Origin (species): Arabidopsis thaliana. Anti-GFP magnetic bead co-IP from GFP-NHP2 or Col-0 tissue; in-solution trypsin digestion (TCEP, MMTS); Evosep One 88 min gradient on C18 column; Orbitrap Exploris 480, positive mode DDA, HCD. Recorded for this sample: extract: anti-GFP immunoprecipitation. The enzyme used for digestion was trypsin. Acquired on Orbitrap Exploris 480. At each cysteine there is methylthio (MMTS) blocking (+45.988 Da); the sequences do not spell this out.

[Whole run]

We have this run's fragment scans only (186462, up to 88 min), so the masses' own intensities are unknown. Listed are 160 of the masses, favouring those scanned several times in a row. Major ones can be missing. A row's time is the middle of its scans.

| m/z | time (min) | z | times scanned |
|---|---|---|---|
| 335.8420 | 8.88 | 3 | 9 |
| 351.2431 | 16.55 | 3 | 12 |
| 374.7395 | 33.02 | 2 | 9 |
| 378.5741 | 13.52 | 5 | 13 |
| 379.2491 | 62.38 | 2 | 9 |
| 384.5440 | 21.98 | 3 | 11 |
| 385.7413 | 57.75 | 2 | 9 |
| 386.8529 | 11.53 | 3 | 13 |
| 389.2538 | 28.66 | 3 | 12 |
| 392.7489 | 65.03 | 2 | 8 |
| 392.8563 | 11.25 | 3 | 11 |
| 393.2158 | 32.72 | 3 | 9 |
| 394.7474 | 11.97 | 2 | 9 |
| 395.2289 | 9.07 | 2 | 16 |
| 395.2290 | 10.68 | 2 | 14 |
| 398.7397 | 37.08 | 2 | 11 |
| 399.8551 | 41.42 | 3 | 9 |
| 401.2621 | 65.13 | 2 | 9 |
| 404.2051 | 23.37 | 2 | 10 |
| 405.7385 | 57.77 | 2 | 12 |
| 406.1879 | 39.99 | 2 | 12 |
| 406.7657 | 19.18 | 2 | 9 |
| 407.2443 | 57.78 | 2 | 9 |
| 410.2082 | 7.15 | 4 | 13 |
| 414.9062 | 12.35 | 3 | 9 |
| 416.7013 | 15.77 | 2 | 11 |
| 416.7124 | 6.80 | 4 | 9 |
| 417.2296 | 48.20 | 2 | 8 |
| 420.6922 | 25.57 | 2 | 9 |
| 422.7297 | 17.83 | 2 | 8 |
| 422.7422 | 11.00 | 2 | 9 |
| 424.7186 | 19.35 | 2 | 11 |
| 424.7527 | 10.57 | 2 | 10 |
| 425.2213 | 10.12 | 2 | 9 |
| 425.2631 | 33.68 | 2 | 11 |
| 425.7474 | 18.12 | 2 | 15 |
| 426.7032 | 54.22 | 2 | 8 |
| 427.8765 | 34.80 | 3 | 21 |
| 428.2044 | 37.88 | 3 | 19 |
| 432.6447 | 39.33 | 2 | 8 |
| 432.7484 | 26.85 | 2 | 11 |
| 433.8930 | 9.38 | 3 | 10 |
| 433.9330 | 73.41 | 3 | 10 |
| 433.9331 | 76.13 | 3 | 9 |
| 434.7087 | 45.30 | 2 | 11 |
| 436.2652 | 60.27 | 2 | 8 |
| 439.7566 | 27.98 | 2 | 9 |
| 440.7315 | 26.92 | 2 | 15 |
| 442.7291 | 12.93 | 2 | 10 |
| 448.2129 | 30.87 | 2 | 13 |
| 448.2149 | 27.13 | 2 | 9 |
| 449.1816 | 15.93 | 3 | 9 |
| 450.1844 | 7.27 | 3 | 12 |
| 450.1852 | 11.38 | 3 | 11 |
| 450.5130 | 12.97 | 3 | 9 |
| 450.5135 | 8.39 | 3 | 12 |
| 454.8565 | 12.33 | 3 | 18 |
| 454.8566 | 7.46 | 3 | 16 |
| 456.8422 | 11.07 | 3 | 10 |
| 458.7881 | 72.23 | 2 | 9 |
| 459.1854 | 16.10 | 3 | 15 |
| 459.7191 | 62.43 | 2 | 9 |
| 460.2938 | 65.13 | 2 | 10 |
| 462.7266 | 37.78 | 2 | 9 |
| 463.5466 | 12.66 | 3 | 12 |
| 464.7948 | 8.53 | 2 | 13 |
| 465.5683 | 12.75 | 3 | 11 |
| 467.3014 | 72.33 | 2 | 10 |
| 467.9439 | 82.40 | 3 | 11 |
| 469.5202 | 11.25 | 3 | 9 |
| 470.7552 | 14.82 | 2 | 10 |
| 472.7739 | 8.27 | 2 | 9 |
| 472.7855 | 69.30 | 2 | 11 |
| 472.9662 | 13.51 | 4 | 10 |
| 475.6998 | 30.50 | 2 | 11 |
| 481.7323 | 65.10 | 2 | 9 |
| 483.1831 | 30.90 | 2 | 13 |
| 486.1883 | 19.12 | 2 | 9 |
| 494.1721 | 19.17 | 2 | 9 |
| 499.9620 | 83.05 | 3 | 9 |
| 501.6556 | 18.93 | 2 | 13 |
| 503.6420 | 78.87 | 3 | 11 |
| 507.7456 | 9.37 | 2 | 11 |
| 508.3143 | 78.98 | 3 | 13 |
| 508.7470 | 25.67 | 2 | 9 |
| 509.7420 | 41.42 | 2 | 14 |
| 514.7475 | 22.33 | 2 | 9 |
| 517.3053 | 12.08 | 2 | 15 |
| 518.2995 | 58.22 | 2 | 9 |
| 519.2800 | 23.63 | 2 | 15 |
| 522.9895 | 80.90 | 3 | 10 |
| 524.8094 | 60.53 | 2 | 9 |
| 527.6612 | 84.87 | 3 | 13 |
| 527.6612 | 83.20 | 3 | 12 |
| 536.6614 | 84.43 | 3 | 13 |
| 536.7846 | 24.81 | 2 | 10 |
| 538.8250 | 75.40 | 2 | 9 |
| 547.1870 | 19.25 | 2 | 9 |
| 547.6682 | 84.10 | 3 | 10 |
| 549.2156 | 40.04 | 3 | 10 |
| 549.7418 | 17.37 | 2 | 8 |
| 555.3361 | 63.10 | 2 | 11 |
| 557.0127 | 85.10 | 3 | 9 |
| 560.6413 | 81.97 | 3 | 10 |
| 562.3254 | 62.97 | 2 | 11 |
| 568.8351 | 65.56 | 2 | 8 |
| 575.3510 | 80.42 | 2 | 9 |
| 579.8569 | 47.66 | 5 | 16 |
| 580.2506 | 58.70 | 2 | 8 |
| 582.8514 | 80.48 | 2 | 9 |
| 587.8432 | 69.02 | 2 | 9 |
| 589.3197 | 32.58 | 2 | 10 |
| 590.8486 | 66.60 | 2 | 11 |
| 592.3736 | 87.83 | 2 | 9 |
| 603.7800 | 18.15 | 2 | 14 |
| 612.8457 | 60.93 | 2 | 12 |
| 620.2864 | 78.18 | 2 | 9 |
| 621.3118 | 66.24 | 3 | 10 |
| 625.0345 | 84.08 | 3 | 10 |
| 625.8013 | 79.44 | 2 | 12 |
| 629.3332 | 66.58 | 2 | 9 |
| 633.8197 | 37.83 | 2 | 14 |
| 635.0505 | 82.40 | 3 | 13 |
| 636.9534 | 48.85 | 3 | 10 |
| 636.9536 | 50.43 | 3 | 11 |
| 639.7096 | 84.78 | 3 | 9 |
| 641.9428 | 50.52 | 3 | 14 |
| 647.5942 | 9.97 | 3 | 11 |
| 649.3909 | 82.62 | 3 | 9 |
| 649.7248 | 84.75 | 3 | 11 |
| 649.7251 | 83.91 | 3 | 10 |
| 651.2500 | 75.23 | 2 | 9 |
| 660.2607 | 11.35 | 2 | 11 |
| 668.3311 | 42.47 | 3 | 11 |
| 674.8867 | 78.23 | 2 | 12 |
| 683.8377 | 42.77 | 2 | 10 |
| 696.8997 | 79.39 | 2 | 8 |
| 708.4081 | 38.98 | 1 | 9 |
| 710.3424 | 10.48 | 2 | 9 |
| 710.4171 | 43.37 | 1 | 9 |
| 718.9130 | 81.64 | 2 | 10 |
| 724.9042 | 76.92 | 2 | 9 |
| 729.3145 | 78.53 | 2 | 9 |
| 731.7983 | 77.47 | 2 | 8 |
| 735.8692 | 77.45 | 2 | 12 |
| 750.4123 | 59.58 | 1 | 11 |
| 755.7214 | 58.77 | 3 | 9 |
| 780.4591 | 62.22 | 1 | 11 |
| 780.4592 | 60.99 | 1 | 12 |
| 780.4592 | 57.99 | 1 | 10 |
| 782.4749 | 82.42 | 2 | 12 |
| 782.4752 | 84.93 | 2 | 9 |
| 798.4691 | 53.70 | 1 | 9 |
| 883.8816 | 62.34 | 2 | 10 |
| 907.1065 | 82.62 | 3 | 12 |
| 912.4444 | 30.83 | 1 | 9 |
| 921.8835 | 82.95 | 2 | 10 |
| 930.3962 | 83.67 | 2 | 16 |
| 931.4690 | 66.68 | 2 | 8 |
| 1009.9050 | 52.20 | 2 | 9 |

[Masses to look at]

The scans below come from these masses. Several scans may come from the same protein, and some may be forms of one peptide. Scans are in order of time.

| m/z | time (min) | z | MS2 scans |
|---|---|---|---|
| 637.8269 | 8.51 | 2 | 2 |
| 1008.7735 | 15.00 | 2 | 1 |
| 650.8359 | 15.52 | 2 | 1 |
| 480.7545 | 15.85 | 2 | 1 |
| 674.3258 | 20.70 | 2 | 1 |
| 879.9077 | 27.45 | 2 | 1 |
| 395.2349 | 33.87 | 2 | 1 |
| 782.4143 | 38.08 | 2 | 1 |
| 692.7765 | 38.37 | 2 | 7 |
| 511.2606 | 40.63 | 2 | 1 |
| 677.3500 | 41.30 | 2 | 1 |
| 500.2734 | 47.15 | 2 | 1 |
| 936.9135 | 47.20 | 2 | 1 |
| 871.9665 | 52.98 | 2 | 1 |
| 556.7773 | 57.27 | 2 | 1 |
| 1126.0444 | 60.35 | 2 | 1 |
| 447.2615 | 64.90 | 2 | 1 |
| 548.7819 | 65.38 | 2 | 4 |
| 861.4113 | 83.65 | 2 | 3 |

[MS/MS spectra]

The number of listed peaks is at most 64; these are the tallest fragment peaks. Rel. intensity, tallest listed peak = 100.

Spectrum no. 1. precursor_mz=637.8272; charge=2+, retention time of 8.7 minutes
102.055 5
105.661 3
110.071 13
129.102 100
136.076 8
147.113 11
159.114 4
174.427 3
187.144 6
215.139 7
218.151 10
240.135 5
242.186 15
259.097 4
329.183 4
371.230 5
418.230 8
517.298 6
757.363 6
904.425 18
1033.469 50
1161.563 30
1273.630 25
Ions assigned: 147.113 y1, 218.151 y2, 418.230 y4, 517.298 y5, 904.425 y8, 1033.469 y9, 1161.563 y10, 242.186 b2, 371.230 b3, 129.102 y1-H2O, 329.183 y3-H2O, 102.055 immonium E
Call: LKEEEEVAEAK, probability 99%
From: RNA-binding motif protein 25 (RBM25, Q8VY15)

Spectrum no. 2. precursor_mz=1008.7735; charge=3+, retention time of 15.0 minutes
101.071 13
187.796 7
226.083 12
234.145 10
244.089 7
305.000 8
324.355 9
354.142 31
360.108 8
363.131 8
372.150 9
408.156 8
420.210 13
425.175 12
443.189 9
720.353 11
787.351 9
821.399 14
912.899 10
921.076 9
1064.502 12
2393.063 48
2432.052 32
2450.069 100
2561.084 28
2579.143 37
Ions assigned: 234.145 y2, 420.210 y4, 720.353 y7, 821.399 y8, 1064.502 y10, 2393.063 y22, 2450.069 y23, 2579.143 y24, 244.089 b2, 372.150 b3, 443.189 b4, 2432.052 y23-H2O, 2561.084 y24-H2O, 226.083 b2-H2O, 354.142 b3-H2O, 425.175 b4-H2O, 912.899 b17-H2O^2+, 101.071 immonium Q
Call: ENQAEGPESEQDKLESADNETGKDGESK isolated at M+3, probability 85%
From: RNA-binding motif protein 25 (RBM25, Q8VY15)

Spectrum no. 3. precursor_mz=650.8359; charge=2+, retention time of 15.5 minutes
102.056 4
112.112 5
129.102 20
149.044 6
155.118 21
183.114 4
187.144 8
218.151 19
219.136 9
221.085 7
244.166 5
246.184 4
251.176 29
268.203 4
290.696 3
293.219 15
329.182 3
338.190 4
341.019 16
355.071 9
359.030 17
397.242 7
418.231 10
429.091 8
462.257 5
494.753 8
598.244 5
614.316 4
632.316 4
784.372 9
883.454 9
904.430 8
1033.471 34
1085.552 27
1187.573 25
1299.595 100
Against scan 1, this peptide measures about 26.02 Da heavier. The peaks in common include that scan's y2, y4, y8 and y9. Shifted by that mass: that scan's b2 to 268.203, b3 to 397.242.
Ions assigned: 218.151 y2, 418.231 y4, 904.430 y8, 1033.471 y9, 268.203 b2, 397.242 b3, 784.372 b6, 129.102 y1-H2O, 329.182 y3-H2O, 251.176 b2-NH3, 112.112 a1, 102.056 immonium E
Call: [+26.0157]-LKEEEEVAEAK, probability 80%
From: RNA-binding motif protein 25 (RBM25, Q8VY15), if the peptide is right

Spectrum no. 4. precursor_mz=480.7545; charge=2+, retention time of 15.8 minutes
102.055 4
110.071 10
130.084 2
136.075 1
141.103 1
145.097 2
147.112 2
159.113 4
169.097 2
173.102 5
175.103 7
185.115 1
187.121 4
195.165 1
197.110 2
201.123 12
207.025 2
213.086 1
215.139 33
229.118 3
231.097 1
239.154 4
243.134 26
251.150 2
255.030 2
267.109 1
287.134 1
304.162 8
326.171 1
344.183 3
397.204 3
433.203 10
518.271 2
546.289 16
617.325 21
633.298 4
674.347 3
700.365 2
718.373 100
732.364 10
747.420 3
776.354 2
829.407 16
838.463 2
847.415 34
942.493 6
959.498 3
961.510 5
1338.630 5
Ions assigned: 304.162 y2, 433.203 y3, 546.289 y4, 617.325 y5, 718.373 y6, 847.415 y7, 243.134 b2, 344.183 b3, 287.134 y2-NH3, 700.365 y6-H2O, 829.407 y7-H2O, 326.171 b3-H2O, 397.204 b4-H2O, 215.139 a2, 213.086 ET-H2O internal, 231.097 ET internal, 102.055 immonium E
Call: IETAIEER, probability 99%
From: RNA-binding motif protein 25 (RBM25, Q8VY15) (or a close relative)

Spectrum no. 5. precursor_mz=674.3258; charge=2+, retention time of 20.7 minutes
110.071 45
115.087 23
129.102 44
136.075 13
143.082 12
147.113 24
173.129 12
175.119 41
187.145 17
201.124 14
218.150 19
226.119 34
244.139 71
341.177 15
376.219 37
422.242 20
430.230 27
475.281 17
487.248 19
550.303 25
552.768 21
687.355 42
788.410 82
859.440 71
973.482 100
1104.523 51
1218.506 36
Ions assigned: 175.119 y1, 550.303 y4, 687.355 y5, 788.410 y6, 859.440 y7, 430.230 y7^2+, 973.482 y8, 487.248 y8^2+, 1104.523 y9, 552.768 y9^2+, 143.082 b2, 226.119 b3-H2O, 115.087 a2, 110.071 immonium H
Call: AATMNATHEVFR, probability 99%
From: Inorganic phosphate transporter 1-1 (PHT1-1, Q8VYM2) (or a close relative)

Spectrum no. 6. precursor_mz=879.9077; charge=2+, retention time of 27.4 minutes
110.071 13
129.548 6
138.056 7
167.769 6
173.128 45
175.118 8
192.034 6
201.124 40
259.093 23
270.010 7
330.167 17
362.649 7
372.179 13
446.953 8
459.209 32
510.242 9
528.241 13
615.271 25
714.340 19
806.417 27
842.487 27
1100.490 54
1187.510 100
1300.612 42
Ions assigned: 528.241 y4, 615.271 y5, 714.340 y6, 1100.490 y10, 1187.510 y11, 1300.612 y12, 201.124 b2, 330.167 b3, 459.209 b4, 173.128 a2, 259.093 EE internal, 372.179 LEE internal, 110.071 immonium H
Call: SLEELSGEAEVSHDEK, probability 99%
From: Inorganic phosphate transporter 1-1 (PHT1-1, Q8VYM2) (or a close relative)

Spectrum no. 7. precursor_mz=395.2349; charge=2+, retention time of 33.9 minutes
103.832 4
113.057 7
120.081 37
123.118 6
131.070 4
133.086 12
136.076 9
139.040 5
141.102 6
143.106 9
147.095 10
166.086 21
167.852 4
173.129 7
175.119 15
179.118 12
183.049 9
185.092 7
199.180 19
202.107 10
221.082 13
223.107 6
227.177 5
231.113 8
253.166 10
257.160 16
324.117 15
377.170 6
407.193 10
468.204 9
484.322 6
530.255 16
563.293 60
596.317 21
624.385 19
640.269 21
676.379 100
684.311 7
Ions assigned: 166.086 y1, 223.107 y2, 407.193 y4, 563.293 y5, 676.379 y6, 227.177 b2, 624.385 b6, 199.180 a2, 185.092 PS internal, 120.081 immonium F
Call: ILRPSGF, probability 95%
From: Probable methyltransferase PMT1 (At3g23300, Q8H118) (or a close relative)

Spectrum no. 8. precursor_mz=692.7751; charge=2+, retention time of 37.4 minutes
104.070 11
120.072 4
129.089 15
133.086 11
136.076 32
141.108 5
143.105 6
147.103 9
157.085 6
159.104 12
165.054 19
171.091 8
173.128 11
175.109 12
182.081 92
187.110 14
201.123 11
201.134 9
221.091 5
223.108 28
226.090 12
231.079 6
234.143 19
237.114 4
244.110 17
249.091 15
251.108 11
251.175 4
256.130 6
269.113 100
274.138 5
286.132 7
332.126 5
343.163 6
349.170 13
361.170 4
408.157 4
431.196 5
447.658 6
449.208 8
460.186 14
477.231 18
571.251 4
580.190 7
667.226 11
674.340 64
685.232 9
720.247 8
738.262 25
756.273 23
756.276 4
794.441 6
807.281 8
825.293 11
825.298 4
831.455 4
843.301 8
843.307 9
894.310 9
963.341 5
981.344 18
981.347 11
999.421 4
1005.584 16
Ions assigned: 182.081 y1, 269.113 y2, 201.123 b2, 449.208 b4, 685.232 b6, 756.273 b7, 843.307 b8, 431.196 b4-H2O, 580.190 b5-H2O, 667.226 b6-H2O, 738.262 b7-H2O, 825.293 b8-H2O, 173.128 a2, 231.079 TM[+15.9949]-H2O internal, 249.091 TM[+15.9949] internal, 256.130 SSV-H2O internal, 274.138 SSV internal, 361.170 SSSV internal, 136.076 immonium Y
Call: VTM[+15.9949]TCSASSSVSY, probability 99%

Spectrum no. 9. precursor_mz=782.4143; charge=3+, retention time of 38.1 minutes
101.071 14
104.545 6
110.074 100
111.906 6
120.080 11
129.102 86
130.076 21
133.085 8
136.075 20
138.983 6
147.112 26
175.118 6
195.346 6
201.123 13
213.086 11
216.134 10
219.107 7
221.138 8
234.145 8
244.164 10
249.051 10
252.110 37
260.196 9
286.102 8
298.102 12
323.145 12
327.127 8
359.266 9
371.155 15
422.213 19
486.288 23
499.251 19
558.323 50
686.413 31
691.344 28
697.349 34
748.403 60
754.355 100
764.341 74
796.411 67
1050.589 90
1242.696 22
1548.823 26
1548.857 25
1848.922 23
Ions assigned: 147.112 y1, 260.196 y2, 359.266 y3, 1050.589 y10, 1548.823 y15, 252.110 b2, 323.145 b3, 422.213 b4, 697.349 b6, 796.411 b7, 1848.922 b18, 129.102 y1-H2O, 371.155 PDAS internal, 499.251 PDASK internal, 101.071 immonium Q, 120.080 immonium F
Call: HNAVFQVPDASKPEGTVAHVLK isolated at M+1, probability 90%
From: GrpE protein homolog 2, mitochondrial (Mge2, Q8LB47)

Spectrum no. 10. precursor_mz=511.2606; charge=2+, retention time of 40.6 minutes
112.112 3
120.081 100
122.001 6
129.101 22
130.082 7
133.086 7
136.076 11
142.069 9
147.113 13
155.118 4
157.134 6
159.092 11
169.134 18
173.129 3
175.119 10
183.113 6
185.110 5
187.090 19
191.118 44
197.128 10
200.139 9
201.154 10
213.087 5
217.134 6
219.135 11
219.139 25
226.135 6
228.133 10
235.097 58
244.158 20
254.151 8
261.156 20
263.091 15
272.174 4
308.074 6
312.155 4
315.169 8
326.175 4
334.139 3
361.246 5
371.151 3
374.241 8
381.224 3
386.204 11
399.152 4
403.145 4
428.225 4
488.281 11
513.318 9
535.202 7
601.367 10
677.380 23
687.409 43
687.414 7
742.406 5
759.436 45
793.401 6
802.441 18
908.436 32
Ions assigned: 147.113 y1, 261.156 y2, 374.241 y3, 488.281 y4, 601.367 y5, 759.436 y7, 908.436 y8, 263.091 b2, 129.101 y1-H2O, 742.406 y7-NH3, 403.145 b4-H2O, 235.097 a2, 308.074 CAS internal, 315.169 SLN internal, 386.204 ASLN internal
Call: LCASLNINK, probability 99%
From: Protein THYLAKOID FORMATION 1, chloroplastic (THF1, Q9SKT0)

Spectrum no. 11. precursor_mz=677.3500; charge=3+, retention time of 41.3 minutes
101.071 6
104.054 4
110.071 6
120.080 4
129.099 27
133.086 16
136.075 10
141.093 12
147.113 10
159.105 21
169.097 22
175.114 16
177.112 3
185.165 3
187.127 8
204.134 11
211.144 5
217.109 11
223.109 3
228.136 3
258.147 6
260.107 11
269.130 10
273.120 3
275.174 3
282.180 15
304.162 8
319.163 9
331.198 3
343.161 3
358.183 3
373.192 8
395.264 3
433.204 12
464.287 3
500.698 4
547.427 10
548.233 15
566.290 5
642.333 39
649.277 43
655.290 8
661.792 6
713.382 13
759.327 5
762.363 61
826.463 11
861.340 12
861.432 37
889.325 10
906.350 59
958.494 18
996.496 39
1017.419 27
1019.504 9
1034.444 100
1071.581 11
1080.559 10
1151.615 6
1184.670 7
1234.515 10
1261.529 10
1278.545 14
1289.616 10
Ions assigned: 304.162 y2, 433.204 y3, 217.109 y3^2+, 548.233 y4, 649.277 y5, 762.363 y6, 861.432 y7, 1019.504 y9, 713.382 b6, 826.463 b7, 177.112 b3-H2O^2+, 1080.559 b10-H2O, 1151.615 b11-H2O, 258.147 SAV internal, 273.120 ANS internal, 343.161 NID internal
Call: IKENIDIANSAVLTDEER, probability 99%
From: RNA-binding motif protein 25 (RBM25, Q8VY15)

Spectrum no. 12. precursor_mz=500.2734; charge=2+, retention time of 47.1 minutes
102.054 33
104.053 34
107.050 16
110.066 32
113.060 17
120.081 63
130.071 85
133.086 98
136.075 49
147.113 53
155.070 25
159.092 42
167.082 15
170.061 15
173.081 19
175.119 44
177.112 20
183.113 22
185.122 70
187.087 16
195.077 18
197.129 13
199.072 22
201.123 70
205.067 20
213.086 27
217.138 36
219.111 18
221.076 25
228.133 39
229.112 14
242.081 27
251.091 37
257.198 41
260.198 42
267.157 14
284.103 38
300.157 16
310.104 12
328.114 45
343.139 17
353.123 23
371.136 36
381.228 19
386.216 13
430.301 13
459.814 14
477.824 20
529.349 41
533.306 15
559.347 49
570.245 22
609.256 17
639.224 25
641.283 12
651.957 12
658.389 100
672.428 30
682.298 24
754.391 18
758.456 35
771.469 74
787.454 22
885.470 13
Ions assigned: 147.113 y1, 260.198 y2, 430.301 y4, 559.347 y5, 672.428 y6, 787.454 y7, 213.086 b2, 328.114 b3, 570.245 b5, 641.283 b6, 195.077 b2-H2O, 310.104 b3-H2O, 102.054 immonium E
Call: [+26.0157]-EGDIEAVLK, probability 80%
From: Protein THYLAKOID FORMATION 1, chloroplastic (THF1, Q9SKT0), if the peptide is right

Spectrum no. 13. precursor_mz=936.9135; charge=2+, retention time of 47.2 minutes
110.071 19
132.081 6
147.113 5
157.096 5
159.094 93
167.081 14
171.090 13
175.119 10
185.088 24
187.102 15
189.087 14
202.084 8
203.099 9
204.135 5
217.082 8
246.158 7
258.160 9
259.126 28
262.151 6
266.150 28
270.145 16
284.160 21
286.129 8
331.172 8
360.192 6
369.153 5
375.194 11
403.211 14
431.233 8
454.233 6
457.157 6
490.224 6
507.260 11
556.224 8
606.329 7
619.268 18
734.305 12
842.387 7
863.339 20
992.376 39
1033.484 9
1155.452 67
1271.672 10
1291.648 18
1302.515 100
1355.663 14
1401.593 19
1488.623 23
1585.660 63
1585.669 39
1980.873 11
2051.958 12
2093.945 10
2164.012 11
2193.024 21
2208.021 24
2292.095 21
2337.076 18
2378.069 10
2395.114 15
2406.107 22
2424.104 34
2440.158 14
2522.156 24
Ions assigned: 175.119 y1, 246.158 y2, 375.194 y3, 490.224 y4, 619.268 y5, 734.305 y6, 863.339 y7, 992.376 y8, 1155.452 y9, 1302.515 y10, 1401.593 y11, 1488.623 y12, 1585.669 y13, 189.087 b2, 270.145 b3-H2O, 454.233 b5-H2O, 266.150 SVP-H2O internal, 284.160 SVP internal, 431.233 PSVF internal
Call: TSVPSVFYEEDEDEAR, probability 99%
From: RNA-binding motif protein 25 (RBM25, Q8VY15)

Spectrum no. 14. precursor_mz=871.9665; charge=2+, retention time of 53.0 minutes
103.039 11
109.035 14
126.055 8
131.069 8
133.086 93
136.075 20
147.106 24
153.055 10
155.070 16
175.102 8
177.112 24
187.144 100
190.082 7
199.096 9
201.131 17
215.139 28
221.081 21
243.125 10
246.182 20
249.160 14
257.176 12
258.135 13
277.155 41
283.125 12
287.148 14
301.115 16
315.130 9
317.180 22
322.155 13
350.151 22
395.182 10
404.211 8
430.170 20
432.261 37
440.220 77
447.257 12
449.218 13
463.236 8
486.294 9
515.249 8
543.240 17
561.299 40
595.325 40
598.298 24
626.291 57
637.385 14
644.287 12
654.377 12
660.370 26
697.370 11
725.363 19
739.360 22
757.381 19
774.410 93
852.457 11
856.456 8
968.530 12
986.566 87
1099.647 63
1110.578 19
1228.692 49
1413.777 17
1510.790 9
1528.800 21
Ions assigned: 447.257 y4, 561.299 y5, 660.370 y6, 774.410 y7, 986.566 y9, 1099.647 y10, 1228.692 y11, 1413.777 y13, 1528.800 y14, 215.139 b2, 515.249 b5, 644.287 b6, 757.381 b7, 856.456 y8-NH3, 1510.790 y14-H2O, 739.360 b7-H2O, 852.457 b8-H2O, 187.144 a2, 301.115 DGQ internal, 315.130 GQE internal
Call: TIDGQELLVNVNQATK, probability 99%
From: RNA-binding motif protein 25 (RBM25, Q8VY15)

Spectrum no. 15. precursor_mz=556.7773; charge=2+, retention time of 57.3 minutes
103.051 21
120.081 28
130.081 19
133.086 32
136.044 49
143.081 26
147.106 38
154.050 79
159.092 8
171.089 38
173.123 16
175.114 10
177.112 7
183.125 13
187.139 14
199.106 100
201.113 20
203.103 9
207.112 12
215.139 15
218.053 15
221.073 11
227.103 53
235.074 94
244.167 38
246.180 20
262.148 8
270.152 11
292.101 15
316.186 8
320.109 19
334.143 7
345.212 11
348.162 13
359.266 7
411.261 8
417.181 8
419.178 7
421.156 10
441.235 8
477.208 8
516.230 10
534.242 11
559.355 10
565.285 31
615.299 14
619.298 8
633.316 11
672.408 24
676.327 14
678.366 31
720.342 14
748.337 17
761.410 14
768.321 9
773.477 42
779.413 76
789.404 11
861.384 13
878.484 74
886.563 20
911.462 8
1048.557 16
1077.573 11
Ions assigned: 246.180 y2, 359.266 y3, 565.285 y5, 678.366 y6, 779.413 y7, 878.484 y8, 235.074 b2, 334.143 b3, 761.410 y7-H2O, 417.181 b4-H2O, 320.109 LGC internal, 419.178 GCLV internal, 421.156 TLGC internal
Call: SM[+15.9949]VTLGCLVK, probability 99%

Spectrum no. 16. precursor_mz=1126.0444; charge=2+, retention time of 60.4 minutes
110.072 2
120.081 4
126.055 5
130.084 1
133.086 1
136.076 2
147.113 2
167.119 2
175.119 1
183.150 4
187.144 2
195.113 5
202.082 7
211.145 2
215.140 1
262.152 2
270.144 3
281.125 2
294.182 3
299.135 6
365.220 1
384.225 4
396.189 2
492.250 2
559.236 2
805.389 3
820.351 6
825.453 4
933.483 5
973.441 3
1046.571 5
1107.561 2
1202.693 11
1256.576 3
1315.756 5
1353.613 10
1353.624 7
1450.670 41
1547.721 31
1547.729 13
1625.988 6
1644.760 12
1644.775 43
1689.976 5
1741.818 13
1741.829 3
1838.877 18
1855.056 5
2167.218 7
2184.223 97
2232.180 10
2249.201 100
Ions assigned: 147.113 y1, 294.182 y2, 365.220 y3, 973.441 y9, 1353.613 y13, 1450.670 y14, 1547.721 y15, 1644.775 y16, 1741.829 y17, 1838.877 y18, 202.082 b2, 299.135 b3, 281.125 b3-H2O, 492.250 b5-NH3, 120.081 immonium F
Call: SNPLPPPPPPPADGSGMEFAFK isolated at M+1, probability 99%
From: RNA-binding motif protein 25 (RBM25, Q8VY15)

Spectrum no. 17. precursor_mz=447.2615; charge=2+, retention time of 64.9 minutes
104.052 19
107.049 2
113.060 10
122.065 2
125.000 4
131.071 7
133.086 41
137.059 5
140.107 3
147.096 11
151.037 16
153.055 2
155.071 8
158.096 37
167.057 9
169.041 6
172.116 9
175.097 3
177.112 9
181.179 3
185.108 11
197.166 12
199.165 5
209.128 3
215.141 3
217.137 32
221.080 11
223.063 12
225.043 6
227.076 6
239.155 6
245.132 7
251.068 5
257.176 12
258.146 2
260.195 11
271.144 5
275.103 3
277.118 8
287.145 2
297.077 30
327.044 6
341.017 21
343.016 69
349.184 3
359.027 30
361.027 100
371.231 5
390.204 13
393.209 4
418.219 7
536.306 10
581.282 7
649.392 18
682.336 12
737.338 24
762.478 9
Ions assigned: 260.195 y2, 536.306 y4, 649.392 y5, 762.478 y6, 245.132 b2, 371.231 y3-H2O, 217.137 a2, 104.052 immonium M
Call: MLIFEIK, probability 60%
From: RNA-binding motif protein 25 (RBM25, Q8VY15), if the peptide is right

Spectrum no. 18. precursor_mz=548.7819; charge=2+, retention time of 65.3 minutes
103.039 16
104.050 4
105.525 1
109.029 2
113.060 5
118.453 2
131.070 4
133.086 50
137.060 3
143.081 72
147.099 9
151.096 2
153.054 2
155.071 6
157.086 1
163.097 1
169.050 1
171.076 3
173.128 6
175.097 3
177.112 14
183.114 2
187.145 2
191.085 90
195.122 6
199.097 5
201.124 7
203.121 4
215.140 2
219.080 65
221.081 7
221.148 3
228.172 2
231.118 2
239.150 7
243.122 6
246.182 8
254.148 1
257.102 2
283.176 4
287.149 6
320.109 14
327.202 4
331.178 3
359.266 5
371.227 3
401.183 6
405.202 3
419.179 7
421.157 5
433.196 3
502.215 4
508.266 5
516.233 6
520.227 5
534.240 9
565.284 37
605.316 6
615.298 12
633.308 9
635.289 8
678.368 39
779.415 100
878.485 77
Relative to scan 15, the neutral mass is about 15.99 Da lighter. Recurring here: that scan's y2, y3, y5, y6, y7 and y8. Shifted by that mass: scan 15's b2 to 219.080.
Ions assigned: 246.182 y2, 359.266 y3, 508.266 y4, 565.284 y5, 678.368 y6, 779.415 y7, 878.485 y8, 219.080 b2, 228.172 y2-H2O, 331.178 y6-NH3^2+, 401.183 b4-H2O, 191.085 a2, 173.128 VT-CO internal, 183.114 VT-H2O internal, 187.145 TL-CO internal, 201.124 VT internal, 203.121 MV-CO internal, 215.140 TL internal, 231.118 MV internal, 320.109 LGC internal, 371.227 VTLG internal, 419.179 GCLV internal, 421.157 TLGC internal, 433.196 LGCL internal
Call: SMVTLGCLVK, probability 99%

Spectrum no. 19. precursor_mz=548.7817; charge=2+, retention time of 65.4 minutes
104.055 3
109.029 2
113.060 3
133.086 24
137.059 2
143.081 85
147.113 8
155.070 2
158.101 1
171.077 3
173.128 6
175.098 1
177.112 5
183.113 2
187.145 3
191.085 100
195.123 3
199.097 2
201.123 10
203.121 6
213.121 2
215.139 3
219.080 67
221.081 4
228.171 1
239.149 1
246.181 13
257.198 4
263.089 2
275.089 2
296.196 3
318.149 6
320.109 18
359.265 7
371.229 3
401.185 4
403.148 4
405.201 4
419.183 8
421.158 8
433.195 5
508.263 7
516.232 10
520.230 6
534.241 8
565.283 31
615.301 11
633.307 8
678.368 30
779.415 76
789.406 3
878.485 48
Same precursor as scan 18 and at about the same time. Shared peaks include scan 18's b2, y2, y3, y4, y5, y6, y7 and y8.
Ions assigned: 147.113 y1, 246.181 y2, 359.265 y3, 508.263 y4, 565.283 y5, 678.368 y6, 779.415 y7, 878.485 y8, 219.080 b2, 318.149 b3, 228.171 y2-H2O, 401.185 b4-H2O, 191.085 a2, 173.128 VT-CO internal, 183.113 VT-H2O internal, 187.145 TL-CO internal, 201.123 VT internal, 215.139 TL internal, 263.089 CL internal, 320.109 LGC internal, 371.229 VTLG internal, 421.158 TLGC internal, 433.195 LGCL internal, 104.055 immonium M
Call: SMVTLGCLVK, probability 99%

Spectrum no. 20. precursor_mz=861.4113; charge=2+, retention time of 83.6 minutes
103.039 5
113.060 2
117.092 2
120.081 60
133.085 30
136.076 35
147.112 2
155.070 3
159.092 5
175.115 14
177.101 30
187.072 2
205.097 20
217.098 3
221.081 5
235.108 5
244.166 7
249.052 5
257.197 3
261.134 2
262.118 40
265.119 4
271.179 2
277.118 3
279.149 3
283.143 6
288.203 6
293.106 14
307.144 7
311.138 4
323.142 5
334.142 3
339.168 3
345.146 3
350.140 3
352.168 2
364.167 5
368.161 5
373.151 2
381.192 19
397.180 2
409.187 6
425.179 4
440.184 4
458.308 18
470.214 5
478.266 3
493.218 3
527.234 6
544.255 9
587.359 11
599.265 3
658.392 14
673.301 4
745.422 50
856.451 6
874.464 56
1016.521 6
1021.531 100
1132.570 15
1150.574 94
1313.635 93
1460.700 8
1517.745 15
Ions assigned: 288.203 y2, 458.308 y4, 587.359 y5, 658.392 y6, 745.422 y7, 874.464 y8, 1021.531 y9, 1150.574 y10, 1313.635 y11, 1460.700 y12, 205.097 b2, 262.118 b3, 409.187 b4, 271.179 y2-NH3, 856.451 y8-H2O, 1132.570 y10-H2O, 177.101 a2, 381.192 a4, 187.072 EG internal, 277.118 EF internal, 283.143 FY-CO internal, 311.138 FY internal, 352.168 FGF internal, 368.161 GFY internal, 440.184 FYE internal, 120.081 immonium F, 136.076 immonium Y
Call: GFGFYEFESAEGILR, probability 99%
From: RNA-binding motif protein 25 (RBM25, Q8VY15)

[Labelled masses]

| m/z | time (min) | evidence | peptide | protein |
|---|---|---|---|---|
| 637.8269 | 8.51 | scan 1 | LKEEEEVAEAK | RBM25 |
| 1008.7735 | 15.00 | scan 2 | ENQAEGPESEQDKLESADNETGKDGESK isolated at M+3 | RBM25 |
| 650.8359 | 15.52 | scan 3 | [+26.0157]-LKEEEEVAEAK (uncertain) | RBM25, if the peptide is right |
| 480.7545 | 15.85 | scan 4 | IETAIEER | RBM25 (or a close relative) |
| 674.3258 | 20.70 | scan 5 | AATMNATHEVFR | PHT1-1 (or a close relative) |
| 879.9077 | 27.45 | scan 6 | SLEELSGEAEVSHDEK | PHT1-1 (or a close relative) |
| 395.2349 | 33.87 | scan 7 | ILRPSGF | At3g23300 (or a close relative) |
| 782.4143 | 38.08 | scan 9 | HNAVFQVPDASKPEGTVAHVLK isolated at M+1 | Mge2 |
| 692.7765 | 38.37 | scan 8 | VTM[+15.9949]TCSASSSVSY | - |
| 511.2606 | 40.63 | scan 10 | LCASLNINK | THF1 |
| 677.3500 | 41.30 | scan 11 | IKENIDIANSAVLTDEER | RBM25 |
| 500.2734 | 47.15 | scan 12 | [+26.0157]-EGDIEAVLK (uncertain) | THF1, if the peptide is right |
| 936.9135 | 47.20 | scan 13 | TSVPSVFYEEDEDEAR | RBM25 |
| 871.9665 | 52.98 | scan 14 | TIDGQELLVNVNQATK | RBM25 |
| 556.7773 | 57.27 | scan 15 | SM[+15.9949]VTLGCLVK | - |
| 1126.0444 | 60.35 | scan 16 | SNPLPPPPPPPADGSGMEFAFK isolated at M+1 | RBM25 |
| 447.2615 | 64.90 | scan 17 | MLIFEIK (uncertain) | RBM25, if the peptide is right |
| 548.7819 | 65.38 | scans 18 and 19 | SMVTLGCLVK | - |
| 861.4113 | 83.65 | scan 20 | GFGFYEFESAEGILR | RBM25 |

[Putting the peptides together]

- Scans 1, 2, 4, 11, 13, 14, 16 and 20: 8 peptides of RNA-binding motif protein 25 (RBM25, Q8VY15). These scans cover residues 245-259, 268-283, 308-353, 363-370, 373-394, 554-564 and 660-675 of its 899 residues. 1 of the peptides could also come from a close relative. Scans 3 and 17 may belong here too.
- Scans 5 and 6: 2 peptides of Inorganic phosphate transporter 1-1 (PHT1-1, Q8VYM2). These scans cover residues 331-342 and 509-524 of its 524 residues. Each could also come from a close relative.